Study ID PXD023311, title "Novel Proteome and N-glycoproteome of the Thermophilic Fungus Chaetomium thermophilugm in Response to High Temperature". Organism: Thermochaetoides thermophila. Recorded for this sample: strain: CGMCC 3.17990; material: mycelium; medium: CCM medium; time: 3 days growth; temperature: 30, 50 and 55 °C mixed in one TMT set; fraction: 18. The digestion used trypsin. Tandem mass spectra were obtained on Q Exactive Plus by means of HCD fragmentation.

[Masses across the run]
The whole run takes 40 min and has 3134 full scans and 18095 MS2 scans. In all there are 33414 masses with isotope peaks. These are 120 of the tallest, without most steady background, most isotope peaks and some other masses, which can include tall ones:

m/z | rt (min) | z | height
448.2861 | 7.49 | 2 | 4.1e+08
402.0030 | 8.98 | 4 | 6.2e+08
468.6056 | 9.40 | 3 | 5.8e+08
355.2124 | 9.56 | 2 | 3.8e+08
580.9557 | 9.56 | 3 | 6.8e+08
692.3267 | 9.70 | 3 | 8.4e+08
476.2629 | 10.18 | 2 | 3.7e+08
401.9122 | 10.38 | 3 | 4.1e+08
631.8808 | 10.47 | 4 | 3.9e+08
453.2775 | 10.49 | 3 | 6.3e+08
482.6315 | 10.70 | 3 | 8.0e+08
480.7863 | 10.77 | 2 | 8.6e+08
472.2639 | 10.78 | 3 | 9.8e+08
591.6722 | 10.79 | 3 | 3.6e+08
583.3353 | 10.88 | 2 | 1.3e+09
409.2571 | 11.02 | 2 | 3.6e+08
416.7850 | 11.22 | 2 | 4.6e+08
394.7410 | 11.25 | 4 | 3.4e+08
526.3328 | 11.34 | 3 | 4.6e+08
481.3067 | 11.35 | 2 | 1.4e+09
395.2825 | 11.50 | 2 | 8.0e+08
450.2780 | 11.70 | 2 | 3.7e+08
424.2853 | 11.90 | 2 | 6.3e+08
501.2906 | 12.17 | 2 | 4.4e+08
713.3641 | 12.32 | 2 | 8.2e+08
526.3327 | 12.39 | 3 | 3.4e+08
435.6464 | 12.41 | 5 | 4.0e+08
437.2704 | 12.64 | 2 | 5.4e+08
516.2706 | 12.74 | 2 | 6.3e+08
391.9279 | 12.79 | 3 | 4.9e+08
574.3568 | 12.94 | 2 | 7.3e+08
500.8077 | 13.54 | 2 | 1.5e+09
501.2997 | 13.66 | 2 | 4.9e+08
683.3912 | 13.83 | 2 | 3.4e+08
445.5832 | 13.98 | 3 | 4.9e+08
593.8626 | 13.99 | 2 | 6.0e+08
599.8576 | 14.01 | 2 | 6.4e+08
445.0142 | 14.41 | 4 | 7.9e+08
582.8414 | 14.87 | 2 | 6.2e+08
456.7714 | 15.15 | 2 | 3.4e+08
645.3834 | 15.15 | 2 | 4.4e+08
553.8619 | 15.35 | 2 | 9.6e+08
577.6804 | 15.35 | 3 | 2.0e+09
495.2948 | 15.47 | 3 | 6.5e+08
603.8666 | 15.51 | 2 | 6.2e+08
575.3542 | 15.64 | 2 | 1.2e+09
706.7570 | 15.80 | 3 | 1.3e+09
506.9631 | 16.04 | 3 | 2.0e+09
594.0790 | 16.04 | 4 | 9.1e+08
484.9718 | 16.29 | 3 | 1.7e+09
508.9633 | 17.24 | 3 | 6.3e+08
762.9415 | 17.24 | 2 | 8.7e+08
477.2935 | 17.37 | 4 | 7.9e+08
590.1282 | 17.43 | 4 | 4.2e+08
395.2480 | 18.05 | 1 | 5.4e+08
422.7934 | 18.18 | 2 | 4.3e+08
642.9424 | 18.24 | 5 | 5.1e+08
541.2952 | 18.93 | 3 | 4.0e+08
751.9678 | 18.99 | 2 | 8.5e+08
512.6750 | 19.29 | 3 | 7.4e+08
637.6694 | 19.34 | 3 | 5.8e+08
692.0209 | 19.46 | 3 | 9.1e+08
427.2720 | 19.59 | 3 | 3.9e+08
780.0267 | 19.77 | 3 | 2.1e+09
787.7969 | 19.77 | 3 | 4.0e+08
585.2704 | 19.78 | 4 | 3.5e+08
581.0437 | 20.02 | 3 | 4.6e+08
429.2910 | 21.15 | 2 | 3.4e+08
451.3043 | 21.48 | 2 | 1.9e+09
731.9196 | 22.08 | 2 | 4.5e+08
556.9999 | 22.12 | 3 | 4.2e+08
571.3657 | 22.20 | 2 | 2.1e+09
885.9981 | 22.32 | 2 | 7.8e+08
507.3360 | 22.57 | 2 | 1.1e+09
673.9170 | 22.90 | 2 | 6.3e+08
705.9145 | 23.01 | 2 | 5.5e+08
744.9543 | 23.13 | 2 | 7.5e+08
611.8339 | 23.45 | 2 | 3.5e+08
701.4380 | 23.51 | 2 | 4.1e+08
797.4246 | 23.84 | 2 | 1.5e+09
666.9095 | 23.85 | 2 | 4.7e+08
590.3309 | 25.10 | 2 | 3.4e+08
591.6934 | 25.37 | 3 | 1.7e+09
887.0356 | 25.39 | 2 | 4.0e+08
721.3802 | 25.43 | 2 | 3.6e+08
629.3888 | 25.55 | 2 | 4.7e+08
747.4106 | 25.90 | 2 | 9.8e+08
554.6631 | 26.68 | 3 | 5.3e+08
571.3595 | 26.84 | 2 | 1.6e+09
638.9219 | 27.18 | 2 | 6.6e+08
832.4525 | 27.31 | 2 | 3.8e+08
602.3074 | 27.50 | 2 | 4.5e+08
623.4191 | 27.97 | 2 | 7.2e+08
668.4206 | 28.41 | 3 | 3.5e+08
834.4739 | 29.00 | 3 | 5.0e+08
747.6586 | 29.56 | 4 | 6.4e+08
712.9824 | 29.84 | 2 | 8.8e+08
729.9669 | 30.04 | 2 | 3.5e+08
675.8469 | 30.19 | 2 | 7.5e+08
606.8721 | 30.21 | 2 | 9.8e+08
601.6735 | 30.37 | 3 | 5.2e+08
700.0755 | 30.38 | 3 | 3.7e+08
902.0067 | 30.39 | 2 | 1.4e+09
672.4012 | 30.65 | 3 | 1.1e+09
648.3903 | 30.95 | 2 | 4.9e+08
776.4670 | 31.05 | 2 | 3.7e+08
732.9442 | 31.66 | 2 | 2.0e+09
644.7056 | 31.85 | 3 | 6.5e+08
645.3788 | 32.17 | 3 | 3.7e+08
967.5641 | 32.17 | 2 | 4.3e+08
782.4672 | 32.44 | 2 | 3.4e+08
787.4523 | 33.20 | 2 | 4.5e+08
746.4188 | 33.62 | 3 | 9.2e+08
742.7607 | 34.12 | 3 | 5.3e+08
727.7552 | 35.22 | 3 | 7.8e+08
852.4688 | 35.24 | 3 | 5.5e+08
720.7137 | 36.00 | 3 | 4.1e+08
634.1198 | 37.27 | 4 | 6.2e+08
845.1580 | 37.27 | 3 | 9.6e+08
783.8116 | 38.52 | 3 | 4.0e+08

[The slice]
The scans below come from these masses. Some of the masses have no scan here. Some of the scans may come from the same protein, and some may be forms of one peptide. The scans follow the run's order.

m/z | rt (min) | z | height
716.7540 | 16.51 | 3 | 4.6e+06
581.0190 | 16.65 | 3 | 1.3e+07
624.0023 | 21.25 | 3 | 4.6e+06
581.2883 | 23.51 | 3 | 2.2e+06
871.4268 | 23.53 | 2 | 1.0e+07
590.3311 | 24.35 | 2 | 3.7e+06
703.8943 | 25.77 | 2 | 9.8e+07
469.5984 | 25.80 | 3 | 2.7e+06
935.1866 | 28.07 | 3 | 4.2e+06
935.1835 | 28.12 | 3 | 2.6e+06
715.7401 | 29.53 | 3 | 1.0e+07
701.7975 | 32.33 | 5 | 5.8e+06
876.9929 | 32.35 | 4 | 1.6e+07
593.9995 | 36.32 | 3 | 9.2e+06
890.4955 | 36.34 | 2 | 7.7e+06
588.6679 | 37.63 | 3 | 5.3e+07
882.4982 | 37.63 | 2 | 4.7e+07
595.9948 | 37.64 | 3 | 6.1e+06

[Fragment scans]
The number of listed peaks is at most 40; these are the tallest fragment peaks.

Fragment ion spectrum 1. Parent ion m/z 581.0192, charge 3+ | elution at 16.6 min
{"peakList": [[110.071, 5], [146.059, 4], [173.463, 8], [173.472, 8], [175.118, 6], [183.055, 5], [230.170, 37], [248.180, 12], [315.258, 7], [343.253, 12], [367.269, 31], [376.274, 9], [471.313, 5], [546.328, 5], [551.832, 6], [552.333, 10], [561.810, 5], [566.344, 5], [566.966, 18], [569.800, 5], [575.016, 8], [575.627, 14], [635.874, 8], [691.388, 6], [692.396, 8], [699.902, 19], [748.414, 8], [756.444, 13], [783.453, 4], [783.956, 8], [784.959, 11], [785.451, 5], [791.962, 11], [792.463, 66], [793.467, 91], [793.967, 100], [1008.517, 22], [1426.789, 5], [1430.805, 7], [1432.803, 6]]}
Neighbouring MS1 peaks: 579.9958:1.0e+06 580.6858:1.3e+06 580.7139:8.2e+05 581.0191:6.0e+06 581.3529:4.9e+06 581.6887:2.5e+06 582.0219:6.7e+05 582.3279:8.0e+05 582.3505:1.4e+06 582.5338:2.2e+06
ID: [+229.1629]-LQSTSFDK[+229.1629]K[+229.1629], almost certain, 99%
From: Translationally-controlled tumor protein homolog (CTHT_0070020, G0SHH3, Chaetomium thermophilum)
Assigned peaks: {"whole tag": 230.17, "a1": 315.26, "b1": 343.25, "y2++": 367.27, "y1": 376.27, "b2": 471.31, "prec-H2O+++": 575.02, "y7++": 635.87, "y8-NH3++": 691.39, "y8++": 699.90, "b7": 1008.52}

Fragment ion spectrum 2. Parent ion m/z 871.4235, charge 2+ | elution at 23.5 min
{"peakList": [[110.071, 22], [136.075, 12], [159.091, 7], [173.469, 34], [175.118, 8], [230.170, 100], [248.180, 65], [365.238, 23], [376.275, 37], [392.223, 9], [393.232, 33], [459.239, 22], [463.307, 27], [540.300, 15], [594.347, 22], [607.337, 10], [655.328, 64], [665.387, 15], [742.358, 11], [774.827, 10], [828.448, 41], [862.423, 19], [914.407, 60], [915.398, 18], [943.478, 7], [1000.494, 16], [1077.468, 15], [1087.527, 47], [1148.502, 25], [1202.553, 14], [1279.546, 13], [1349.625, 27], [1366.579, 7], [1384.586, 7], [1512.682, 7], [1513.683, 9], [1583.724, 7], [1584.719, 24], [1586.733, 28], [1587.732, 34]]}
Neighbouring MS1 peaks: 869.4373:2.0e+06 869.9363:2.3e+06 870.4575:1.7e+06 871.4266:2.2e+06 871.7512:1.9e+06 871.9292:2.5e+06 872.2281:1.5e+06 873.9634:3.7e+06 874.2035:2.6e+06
ID: [+229.1629]-YFDSGDYAMSK[+229.1629], almost certain, 99%
From: mRNA stability protein (CTHT_0046210, G0S9K5, Chaetomium thermophilum)
Assigned peaks: {"immonium Y": 136.08, "whole tag": 230.17, "a1": 365.24, "y1": 376.28, "b1": 393.23, "y2": 463.31, "b2": 540.30, "y3": 594.35, "b3": 655.33, "y4": 665.39, "b4": 742.36, "y5": 828.45, "prec-H2O++": 862.42, "b6": 914.41, "y6": 943.48, "y7": 1000.49, "b7": 1077.47, "y8": 1087.53, "b8": 1148.50, "y9": 1202.55, "b9": 1279.55, "y10": 1349.63, "b10": 1366.58}

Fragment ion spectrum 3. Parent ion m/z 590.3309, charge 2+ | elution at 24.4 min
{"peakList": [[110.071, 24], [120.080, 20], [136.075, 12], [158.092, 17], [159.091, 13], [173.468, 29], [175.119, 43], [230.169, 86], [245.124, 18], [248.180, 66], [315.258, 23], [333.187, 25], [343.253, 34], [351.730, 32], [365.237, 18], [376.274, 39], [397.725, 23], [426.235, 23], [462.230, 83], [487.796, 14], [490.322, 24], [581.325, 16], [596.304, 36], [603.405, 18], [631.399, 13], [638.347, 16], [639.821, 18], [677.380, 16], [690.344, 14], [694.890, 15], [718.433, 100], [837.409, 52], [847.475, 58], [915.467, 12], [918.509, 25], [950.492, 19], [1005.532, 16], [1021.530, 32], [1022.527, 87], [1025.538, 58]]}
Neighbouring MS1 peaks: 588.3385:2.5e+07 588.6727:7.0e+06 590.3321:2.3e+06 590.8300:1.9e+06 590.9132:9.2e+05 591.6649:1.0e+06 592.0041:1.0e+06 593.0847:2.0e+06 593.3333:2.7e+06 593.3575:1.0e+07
ID: [+229.1629]-LFLDEASR, almost certain, 99%
From: HTH myb-type domain-containing protein (CTHT_0006580, G0RYG2, Chaetomium thermophilum)
Assigned peaks: {"immonium F": 120.08, "y1-NH3": 158.09, "y1": 175.12, "whole tag": 230.17, "y2-NH3": 245.12, "a1": 315.26, "y3": 333.19, "b1": 343.25, "y4": 462.23, "b2": 490.32, "prec-H2O++": 581.33, "b3": 603.41, "y6": 690.34, "b4": 718.43, "y7": 837.41, "b5": 847.48, "b6": 918.51}

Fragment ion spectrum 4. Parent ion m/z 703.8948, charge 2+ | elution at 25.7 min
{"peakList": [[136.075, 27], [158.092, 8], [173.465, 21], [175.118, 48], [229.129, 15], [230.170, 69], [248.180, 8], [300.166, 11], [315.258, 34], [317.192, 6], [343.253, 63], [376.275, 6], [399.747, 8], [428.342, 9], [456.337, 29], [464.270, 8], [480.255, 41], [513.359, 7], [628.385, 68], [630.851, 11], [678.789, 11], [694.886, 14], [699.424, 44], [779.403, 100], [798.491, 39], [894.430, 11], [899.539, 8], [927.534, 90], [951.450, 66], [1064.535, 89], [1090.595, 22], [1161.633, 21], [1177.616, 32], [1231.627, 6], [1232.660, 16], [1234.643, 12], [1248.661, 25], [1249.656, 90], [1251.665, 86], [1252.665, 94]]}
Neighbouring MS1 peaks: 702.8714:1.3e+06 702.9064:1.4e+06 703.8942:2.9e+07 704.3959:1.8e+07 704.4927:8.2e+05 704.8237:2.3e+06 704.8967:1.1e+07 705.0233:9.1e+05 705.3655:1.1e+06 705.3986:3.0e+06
ID: [+229.1629]-LIGDAVEYAAR, almost certain, 99%
From: Uncharacterized protein (CTHT_0017570, G0S2K7, Chaetomium thermophilum)
Assigned peaks: {"immonium Y": 136.08, "y1-NH3": 158.09, "y1": 175.12, "y2-NH3": 229.13, "whole tag": 230.17, "y3-NH3": 300.17, "a1": 315.26, "y3": 317.19, "b1": 343.25, "a2": 428.34, "b2": 456.34, "y4": 480.26, "b3": 513.36, "b4": 628.39, "prec-H2O++": 694.89, "b5": 699.42, "y7": 779.40, "b6": 798.49, "y8": 894.43, "a7": 899.54, "b7": 927.53, "y9": 951.45, "y10": 1064.54, "b8": 1090.60, "b9": 1161.63, "b10": 1232.66}

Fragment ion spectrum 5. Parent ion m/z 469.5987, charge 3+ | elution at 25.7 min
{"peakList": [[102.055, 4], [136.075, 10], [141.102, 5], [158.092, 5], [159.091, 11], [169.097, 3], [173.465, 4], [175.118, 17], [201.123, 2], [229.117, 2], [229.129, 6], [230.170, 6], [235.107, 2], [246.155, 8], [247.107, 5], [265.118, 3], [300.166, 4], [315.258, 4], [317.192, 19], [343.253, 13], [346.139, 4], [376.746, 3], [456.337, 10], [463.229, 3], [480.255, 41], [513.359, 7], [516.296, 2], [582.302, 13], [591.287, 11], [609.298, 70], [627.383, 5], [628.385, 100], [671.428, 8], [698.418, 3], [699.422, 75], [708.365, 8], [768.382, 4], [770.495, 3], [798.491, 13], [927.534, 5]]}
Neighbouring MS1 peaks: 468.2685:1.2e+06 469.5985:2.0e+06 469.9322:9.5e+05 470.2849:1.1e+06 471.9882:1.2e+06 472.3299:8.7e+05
The same neutral mass as scan 4, at another charge and at about the same time. The peaks in common include that scan's b3, b4, b5, b6, b7, y1, y3 and y4.
ID: [+229.1629]-LIGDAVEYAAR, almost certain, 99%
From: Uncharacterized protein (CTHT_0017570, G0S2K7, Chaetomium thermophilum)
Assigned peaks: {"immonium E": 102.06, "immonium Y": 136.08, "y1-NH3": 158.09, "y1": 175.12, "int(VE-CO)": 201.12, "int(VE)": 229.12, "y2-NH3": 229.13, "whole tag": 230.17, "int(YA)": 235.11, "y2": 246.16, "y3-NH3": 300.17, "a1": 315.26, "y3": 317.19, "b1": 343.25, "b2": 456.34, "y4-NH3": 463.23, "y4": 480.26, "b3": 513.36, "y5-H2O": 591.29, "y5": 609.30, "b4": 628.39, "a5": 671.43, "b5": 699.42, "y6": 708.37, "a6": 770.50, "b6": 798.49, "b7": 927.53}

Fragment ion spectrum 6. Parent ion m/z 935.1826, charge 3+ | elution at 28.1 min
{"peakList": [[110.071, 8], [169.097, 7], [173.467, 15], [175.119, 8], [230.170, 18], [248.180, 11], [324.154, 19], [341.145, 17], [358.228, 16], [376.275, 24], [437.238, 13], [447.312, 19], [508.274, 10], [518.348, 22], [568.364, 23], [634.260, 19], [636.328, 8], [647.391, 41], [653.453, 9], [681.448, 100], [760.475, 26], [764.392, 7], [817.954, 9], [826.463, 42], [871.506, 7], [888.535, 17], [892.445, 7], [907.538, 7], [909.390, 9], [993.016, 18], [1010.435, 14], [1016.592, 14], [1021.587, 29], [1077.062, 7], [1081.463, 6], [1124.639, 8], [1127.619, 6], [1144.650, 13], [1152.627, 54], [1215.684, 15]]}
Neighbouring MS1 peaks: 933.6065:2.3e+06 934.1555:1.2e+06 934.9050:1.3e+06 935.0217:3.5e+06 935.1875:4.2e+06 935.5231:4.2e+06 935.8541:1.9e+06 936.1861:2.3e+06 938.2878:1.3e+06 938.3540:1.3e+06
ID: [+229.1629]-QPLIPENMPPELAQQQIEAAK[+229.1629], almost certain, 99%
From: Uncharacterized protein (CTHT_0017570, G0S2K7, Chaetomium thermophilum)
Assigned peaks: {"whole tag": 230.17, "int(PPE)": 324.15, "int(PEN)": 341.15, "b1": 358.23, "y1": 376.28, "int(PPEL)": 437.24, "y2": 447.31, "int(PPELA)": 508.27, "y3": 518.35, "b3": 568.36, "y4": 647.39, "a4": 653.45, "b4": 681.45, "y5": 760.48, "y13-NH3++": 817.95, "y13++": 826.46, "y6-NH3": 871.51, "y6": 888.54, "b6": 907.54, "y7": 1016.59, "b7": 1021.59, "a8": 1124.64, "y8-NH3": 1127.62, "y8": 1144.65, "b8": 1152.63, "y9": 1215.68}

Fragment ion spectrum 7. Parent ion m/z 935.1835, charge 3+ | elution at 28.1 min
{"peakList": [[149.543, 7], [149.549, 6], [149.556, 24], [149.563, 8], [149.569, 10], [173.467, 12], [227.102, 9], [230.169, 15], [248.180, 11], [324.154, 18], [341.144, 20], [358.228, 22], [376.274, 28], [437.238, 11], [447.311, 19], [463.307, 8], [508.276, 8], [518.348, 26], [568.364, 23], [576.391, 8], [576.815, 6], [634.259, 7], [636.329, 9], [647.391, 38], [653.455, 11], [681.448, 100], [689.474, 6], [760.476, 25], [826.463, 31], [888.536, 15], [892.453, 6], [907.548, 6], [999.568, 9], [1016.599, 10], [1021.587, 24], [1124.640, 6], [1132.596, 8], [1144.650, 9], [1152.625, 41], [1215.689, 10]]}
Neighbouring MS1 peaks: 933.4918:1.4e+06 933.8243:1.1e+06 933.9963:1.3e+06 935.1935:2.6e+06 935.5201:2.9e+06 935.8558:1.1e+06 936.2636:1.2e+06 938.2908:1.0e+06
Same precursor as scan 6 and at about the same time. Shared peaks include scan 6's y3, y4, y5, y6, y7, y8, y9 and y13++.
ID: [+229.1629]-QPLIPENMPPELAQQQIEAAK[+229.1629], almost certain, 99%
From: Uncharacterized protein (CTHT_0017570, G0S2K7, Chaetomium thermophilum)
Assigned peaks: {"int(PE)": 227.10, "whole tag": 230.17, "int(PPE)": 324.15, "int(PEN)": 341.14, "b1": 358.23, "y1": 376.27, "int(PPEL)": 437.24, "y2": 447.31, "int(PPELA)": 508.28, "y3": 518.35, "b3": 568.36, "y4": 647.39, "a4": 653.46, "b4": 681.45, "y5": 760.48, "y13++": 826.46, "y6": 888.54, "b6": 907.55, "y7-NH3": 999.57, "y7": 1016.60, "b7": 1021.59, "y8": 1144.65, "b8": 1152.63, "y9": 1215.69}

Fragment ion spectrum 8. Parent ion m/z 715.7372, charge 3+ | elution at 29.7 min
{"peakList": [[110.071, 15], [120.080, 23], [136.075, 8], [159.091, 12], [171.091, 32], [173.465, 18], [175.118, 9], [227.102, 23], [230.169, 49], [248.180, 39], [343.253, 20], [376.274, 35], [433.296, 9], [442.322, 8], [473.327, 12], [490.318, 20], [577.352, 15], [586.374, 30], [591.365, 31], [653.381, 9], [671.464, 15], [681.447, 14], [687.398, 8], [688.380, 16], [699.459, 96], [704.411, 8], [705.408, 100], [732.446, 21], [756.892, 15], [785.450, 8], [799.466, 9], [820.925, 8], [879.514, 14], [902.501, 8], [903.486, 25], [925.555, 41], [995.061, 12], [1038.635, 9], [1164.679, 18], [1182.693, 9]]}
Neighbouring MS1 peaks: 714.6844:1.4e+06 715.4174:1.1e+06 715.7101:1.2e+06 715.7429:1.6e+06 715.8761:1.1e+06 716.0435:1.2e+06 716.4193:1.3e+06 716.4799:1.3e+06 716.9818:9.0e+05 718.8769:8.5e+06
ID: not identified

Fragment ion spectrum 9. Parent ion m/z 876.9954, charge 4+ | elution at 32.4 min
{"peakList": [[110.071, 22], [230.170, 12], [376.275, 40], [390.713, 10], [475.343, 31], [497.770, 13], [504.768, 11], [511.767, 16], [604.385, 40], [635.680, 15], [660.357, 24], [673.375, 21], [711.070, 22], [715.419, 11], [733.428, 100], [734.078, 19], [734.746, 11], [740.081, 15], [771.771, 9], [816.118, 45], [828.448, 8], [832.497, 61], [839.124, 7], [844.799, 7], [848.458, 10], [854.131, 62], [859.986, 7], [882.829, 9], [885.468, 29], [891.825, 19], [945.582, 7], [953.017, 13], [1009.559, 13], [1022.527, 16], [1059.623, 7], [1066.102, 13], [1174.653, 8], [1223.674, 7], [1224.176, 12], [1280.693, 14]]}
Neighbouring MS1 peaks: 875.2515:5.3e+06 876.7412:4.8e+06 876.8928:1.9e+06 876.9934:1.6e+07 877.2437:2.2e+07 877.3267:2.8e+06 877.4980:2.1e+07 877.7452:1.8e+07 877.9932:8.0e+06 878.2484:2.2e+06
ID: [+229.1629]-EMGLPAGHPLK[+229.1629]EGELISLDNLVEEVK[+229.1629], almost certain, 99%
From: Histidine--tRNA ligase, mitochondrial (CTHT_0057790, G0SCM8, Chaetomium thermophilum)
Assigned peaks: {"immonium H": 110.07, "whole tag": 230.17, "y1": 376.28, "y2": 475.34, "b8++": 511.77, "y3": 604.39, "b14+++": 635.68, "b4": 660.36, "b15+++": 673.38, "b16+++": 711.07, "y4-H2O": 715.42, "y4": 733.43, "b17+++": 740.08, "b19+++": 816.12, "b6": 828.45, "y5": 832.50, "b20+++": 854.13, "b12++": 859.99, "b7": 885.47, "b21+++": 891.83, "y6": 945.58, "b14++": 953.02, "b15++": 1009.56, "b8": 1022.53, "y7": 1059.62, "b16++": 1066.10, "y8": 1174.65, "b19++": 1223.67, "b19++ isotope": 1224.18, "b20++": 1280.69}

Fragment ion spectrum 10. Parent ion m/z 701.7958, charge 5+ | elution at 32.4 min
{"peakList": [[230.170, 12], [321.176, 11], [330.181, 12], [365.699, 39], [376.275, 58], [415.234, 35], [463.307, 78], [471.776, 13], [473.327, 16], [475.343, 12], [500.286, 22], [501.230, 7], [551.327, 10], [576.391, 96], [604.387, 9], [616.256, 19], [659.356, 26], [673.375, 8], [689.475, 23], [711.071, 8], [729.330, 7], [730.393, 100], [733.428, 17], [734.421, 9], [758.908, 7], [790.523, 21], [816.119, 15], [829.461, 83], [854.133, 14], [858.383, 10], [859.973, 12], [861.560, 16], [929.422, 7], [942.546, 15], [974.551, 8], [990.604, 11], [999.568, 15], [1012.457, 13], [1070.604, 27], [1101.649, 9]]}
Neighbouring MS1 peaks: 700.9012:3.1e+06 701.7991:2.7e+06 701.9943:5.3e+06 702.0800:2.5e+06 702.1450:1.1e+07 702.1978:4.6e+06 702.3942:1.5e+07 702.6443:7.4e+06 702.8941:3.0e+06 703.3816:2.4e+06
The same neutral mass as scan 9, in a different charge state and at about the same time. The peaks in common include scan 9's b15+++, b16+++, b19+++, b20+++, y1, y2, y3 and y4.
ID: [+229.1629]-EMGLPAGHPLK[+229.1629]EGELISLDNLVEEVK[+229.1629], highly likely, 90%
From: Histidine--tRNA ligase, mitochondrial (CTHT_0057790, G0SCM8, Chaetomium thermophilum)
Assigned peaks: {"whole tag": 230.17, "y1": 376.28, "y2": 475.34, "y3": 604.39, "b15+++": 673.38, "b16+++": 711.07, "y4": 733.43, "b19+++": 816.12, "b20+++": 854.13}

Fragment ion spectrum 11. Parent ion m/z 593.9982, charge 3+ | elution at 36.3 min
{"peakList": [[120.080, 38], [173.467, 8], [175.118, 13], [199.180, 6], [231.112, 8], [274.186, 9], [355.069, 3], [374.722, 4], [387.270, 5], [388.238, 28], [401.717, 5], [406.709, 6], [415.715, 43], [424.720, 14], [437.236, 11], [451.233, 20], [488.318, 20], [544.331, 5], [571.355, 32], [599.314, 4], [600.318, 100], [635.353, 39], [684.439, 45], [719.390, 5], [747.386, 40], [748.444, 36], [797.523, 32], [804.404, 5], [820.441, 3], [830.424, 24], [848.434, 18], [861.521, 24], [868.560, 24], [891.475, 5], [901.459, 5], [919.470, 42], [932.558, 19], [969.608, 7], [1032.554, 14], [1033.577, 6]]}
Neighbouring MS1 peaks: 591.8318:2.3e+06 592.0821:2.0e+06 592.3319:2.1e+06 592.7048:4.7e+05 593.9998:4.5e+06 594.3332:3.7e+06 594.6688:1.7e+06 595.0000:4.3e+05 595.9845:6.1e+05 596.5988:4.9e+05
ID: [+229.1629]-SAPDFTALIM[+15.9949]TLVR, almost certain, 99%
From: Uncharacterized protein (CTHT_0017570, G0S2K7, Chaetomium thermophilum)
Assigned peaks: {"immonium F": 120.08, "y1": 175.12, "y2": 274.19, "y6++": 374.72, "y3": 387.27, "b2": 388.24, "y4": 488.32, "y5-CH4SO": 571.36, "b4": 600.32, "y5": 635.35, "y6-CH4SO": 684.44, "a5": 719.39, "b5": 747.39, "y6": 748.44, "y7-CH4SO": 797.52, "a6": 820.44, "b6-H2O": 830.42, "b6": 848.43, "y7": 861.52, "y8-CH4SO": 868.56, "a7": 891.48, "b7-H2O": 901.46, "b7": 919.47, "y8": 932.56, "y9-CH4SO": 969.61, "b8": 1032.55}

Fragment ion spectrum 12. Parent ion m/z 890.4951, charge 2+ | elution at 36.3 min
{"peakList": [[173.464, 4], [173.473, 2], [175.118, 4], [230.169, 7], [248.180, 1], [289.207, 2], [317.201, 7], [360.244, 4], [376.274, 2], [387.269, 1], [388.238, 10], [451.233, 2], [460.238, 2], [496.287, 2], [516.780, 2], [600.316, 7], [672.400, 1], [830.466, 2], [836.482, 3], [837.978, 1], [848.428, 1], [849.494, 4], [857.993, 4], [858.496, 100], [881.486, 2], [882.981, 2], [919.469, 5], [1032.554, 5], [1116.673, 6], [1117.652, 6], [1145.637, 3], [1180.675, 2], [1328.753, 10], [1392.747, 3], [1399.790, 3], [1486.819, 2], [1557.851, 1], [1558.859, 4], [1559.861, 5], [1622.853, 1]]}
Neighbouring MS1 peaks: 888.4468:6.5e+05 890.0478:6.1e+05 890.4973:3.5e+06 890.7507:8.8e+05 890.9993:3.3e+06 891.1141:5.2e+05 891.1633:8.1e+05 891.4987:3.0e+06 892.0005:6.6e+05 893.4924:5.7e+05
The same neutral mass as scan 11, in a different charge state and at about the same time. Shared peaks include scan 11's b2, b4, b6, b7, b8, y1 and y3.
ID: [+229.1629]-SAPDFTALIM[+15.9949]TLVR, almost certain, 99%
From: Uncharacterized protein (CTHT_0017570, G0S2K7, Chaetomium thermophilum)
Assigned peaks: {"y1": 175.12, "whole tag": 230.17, "a1": 289.21, "b1": 317.20, "a2": 360.24, "y3": 387.27, "b2": 388.24, "b4": 600.32, "b6": 848.43, "prec-CH4SO++": 858.50, "prec-H2O++": 881.49, "b7": 919.47, "b8": 1032.55, "y10-CH4SO": 1116.67, "b9": 1145.64, "y10": 1180.68, "y12-CH4SO": 1328.75, "y12": 1392.75, "y13-CH4SO": 1399.79}

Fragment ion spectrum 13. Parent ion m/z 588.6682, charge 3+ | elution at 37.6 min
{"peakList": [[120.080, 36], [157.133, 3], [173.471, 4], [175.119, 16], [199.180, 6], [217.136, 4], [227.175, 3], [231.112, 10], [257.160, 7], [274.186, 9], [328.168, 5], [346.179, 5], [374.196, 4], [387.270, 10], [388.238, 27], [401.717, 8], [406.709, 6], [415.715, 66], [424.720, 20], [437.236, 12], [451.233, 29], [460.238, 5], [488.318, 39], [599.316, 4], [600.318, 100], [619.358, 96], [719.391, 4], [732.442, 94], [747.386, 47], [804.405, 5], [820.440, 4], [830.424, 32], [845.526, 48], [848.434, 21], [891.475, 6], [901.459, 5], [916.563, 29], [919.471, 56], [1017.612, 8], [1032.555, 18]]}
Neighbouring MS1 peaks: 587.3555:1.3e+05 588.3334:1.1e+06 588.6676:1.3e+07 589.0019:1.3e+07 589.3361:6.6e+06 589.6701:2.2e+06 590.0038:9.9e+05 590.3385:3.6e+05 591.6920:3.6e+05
Against scan 11, this peptide measures about 15.99 Da lighter. Recurring here: that scan's b5, b6, b7, b8, y1, y2, y3 and y4. Shifted by that mass: that scan's y5 to 619.36, y6 to 732.44, y7 to 845.53, y8 to 916.56.
ID: [+229.1629]-SAPDFTALIMTLVR, almost certain, 99%
From: Uncharacterized protein (CTHT_0017570, G0S2K7, Chaetomium thermophilum)
Assigned peaks: {"immonium F": 120.08, "y1": 175.12, "int(LI-CO)": 199.18, "int(LI)": 227.18, "y2-NH3": 257.16, "y2": 274.19, "int(IMT-H2O)": 328.17, "int(IMT)": 346.18, "y3": 387.27, "b2": 388.24, "y4": 488.32, "b4": 600.32, "y5": 619.36, "a5": 719.39, "y6": 732.44, "b5": 747.39, "a6": 820.44, "b6-H2O": 830.42, "y7": 845.53, "b6": 848.43, "a7": 891.48, "b7-H2O": 901.46, "y8": 916.56, "b7": 919.47, "y9": 1017.61, "b8": 1032.56}

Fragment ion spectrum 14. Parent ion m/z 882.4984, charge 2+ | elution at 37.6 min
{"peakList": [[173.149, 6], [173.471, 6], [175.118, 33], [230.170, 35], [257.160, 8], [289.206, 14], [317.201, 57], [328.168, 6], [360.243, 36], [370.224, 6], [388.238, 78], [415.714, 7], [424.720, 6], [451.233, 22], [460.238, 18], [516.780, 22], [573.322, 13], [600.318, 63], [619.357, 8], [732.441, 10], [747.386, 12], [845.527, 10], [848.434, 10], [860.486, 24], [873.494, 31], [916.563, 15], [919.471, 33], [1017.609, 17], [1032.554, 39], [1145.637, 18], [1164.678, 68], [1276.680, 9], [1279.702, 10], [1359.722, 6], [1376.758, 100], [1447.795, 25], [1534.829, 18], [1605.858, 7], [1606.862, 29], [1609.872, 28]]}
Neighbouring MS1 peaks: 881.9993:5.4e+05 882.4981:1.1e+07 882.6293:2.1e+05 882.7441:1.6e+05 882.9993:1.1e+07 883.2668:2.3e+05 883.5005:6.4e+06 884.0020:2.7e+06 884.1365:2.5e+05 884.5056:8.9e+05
The same neutral mass as scan 13, at another charge and at about the same time. Shared peaks include scan 13's b7, b8, y1, y5, y6, y7, y8 and y9.
ID: [+229.1629]-SAPDFTALIMTLVR, almost certain, 99%
From: Uncharacterized protein (CTHT_0017570, G0S2K7, Chaetomium thermophilum)
Assigned peaks: {"y1": 175.12, "whole tag": 230.17, "y2-NH3": 257.16, "a1": 289.21, "b1": 317.20, "a2": 360.24, "b2-H2O": 370.22, "b2": 388.24, "b4": 600.32, "y5": 619.36, "y6": 732.44, "b5": 747.39, "y7": 845.53, "b6": 848.43, "prec-H2O++": 873.49, "y8": 916.56, "b7": 919.47, "y9": 1017.61, "b8": 1032.55, "b9": 1145.64, "y10": 1164.68, "b10": 1276.68, "y11": 1279.70, "b11-H2O": 1359.72, "y12": 1376.76, "y13": 1447.80}

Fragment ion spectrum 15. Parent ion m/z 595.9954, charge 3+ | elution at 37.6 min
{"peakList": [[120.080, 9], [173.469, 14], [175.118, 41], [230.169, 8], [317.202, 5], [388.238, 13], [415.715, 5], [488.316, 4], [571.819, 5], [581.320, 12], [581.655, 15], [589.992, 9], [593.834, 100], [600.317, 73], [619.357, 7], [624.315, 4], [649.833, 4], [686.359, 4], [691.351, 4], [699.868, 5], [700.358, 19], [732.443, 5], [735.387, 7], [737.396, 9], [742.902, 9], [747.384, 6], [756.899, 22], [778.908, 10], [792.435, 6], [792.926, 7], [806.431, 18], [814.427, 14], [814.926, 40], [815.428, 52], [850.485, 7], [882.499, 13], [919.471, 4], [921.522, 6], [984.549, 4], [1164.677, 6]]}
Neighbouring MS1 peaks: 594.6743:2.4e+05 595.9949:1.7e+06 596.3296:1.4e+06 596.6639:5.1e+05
ID: none found

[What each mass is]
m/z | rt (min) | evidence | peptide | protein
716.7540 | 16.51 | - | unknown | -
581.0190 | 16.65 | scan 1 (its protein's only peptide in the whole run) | [+229.1629]-LQSTSFDK[+229.1629]K[+229.1629] | Translationally-controlled tumor protein homolog (G0SHH3) (rests on one peptide)
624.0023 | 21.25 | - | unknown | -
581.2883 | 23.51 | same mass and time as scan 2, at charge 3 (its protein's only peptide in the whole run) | [+229.1629]-YFDSGDYAMSK[+229.1629] | mRNA stability protein (G0S9K5) (rests on one peptide)
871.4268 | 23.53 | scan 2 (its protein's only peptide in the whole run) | [+229.1629]-YFDSGDYAMSK[+229.1629] | mRNA stability protein (G0S9K5) (rests on one peptide)
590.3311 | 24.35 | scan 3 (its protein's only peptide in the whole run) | [+229.1629]-LFLDEASR | HTH myb-type domain-containing protein (G0RYG2) (rests on one peptide)
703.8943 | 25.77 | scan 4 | [+229.1629]-LIGDAVEYAAR | Uncharacterized protein (G0S2K7)
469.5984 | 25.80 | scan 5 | [+229.1629]-LIGDAVEYAAR | Uncharacterized protein (G0S2K7)
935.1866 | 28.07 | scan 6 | [+229.1629]-QPLIPENMPPELAQQQIEAAK[+229.1629] | Uncharacterized protein (G0S2K7)
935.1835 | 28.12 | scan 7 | [+229.1629]-QPLIPENMPPELAQQQIEAAK[+229.1629] | Uncharacterized protein (G0S2K7)
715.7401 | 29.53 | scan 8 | unknown | -
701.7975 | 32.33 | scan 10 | [+229.1629]-EMGLPAGHPLK[+229.1629]EGELISLDNLVEEVK[+229.1629] | Histidine--tRNA ligase, mitochondrial (G0SCM8)
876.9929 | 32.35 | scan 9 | [+229.1629]-EMGLPAGHPLK[+229.1629]EGELISLDNLVEEVK[+229.1629] | Histidine--tRNA ligase, mitochondrial (G0SCM8)
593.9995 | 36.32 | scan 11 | [+229.1629]-SAPDFTALIM[+15.9949]TLVR | Uncharacterized protein (G0S2K7)
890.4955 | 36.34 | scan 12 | [+229.1629]-SAPDFTALIM[+15.9949]TLVR | Uncharacterized protein (G0S2K7)
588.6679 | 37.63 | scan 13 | [+229.1629]-SAPDFTALIMTLVR | Uncharacterized protein (G0S2K7)
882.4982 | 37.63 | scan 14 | [+229.1629]-SAPDFTALIMTLVR | Uncharacterized protein (G0S2K7)
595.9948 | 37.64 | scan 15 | unknown | -

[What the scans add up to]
- Scans 4, 5, 6, 7, 11, 12, 13 and 14: 3 peptides of Uncharacterized protein (CTHT_0017570, G0S2K7, Chaetomium thermophilum). These scans cover residues 119-139, 141-154 and 190-200 of its 214 residues.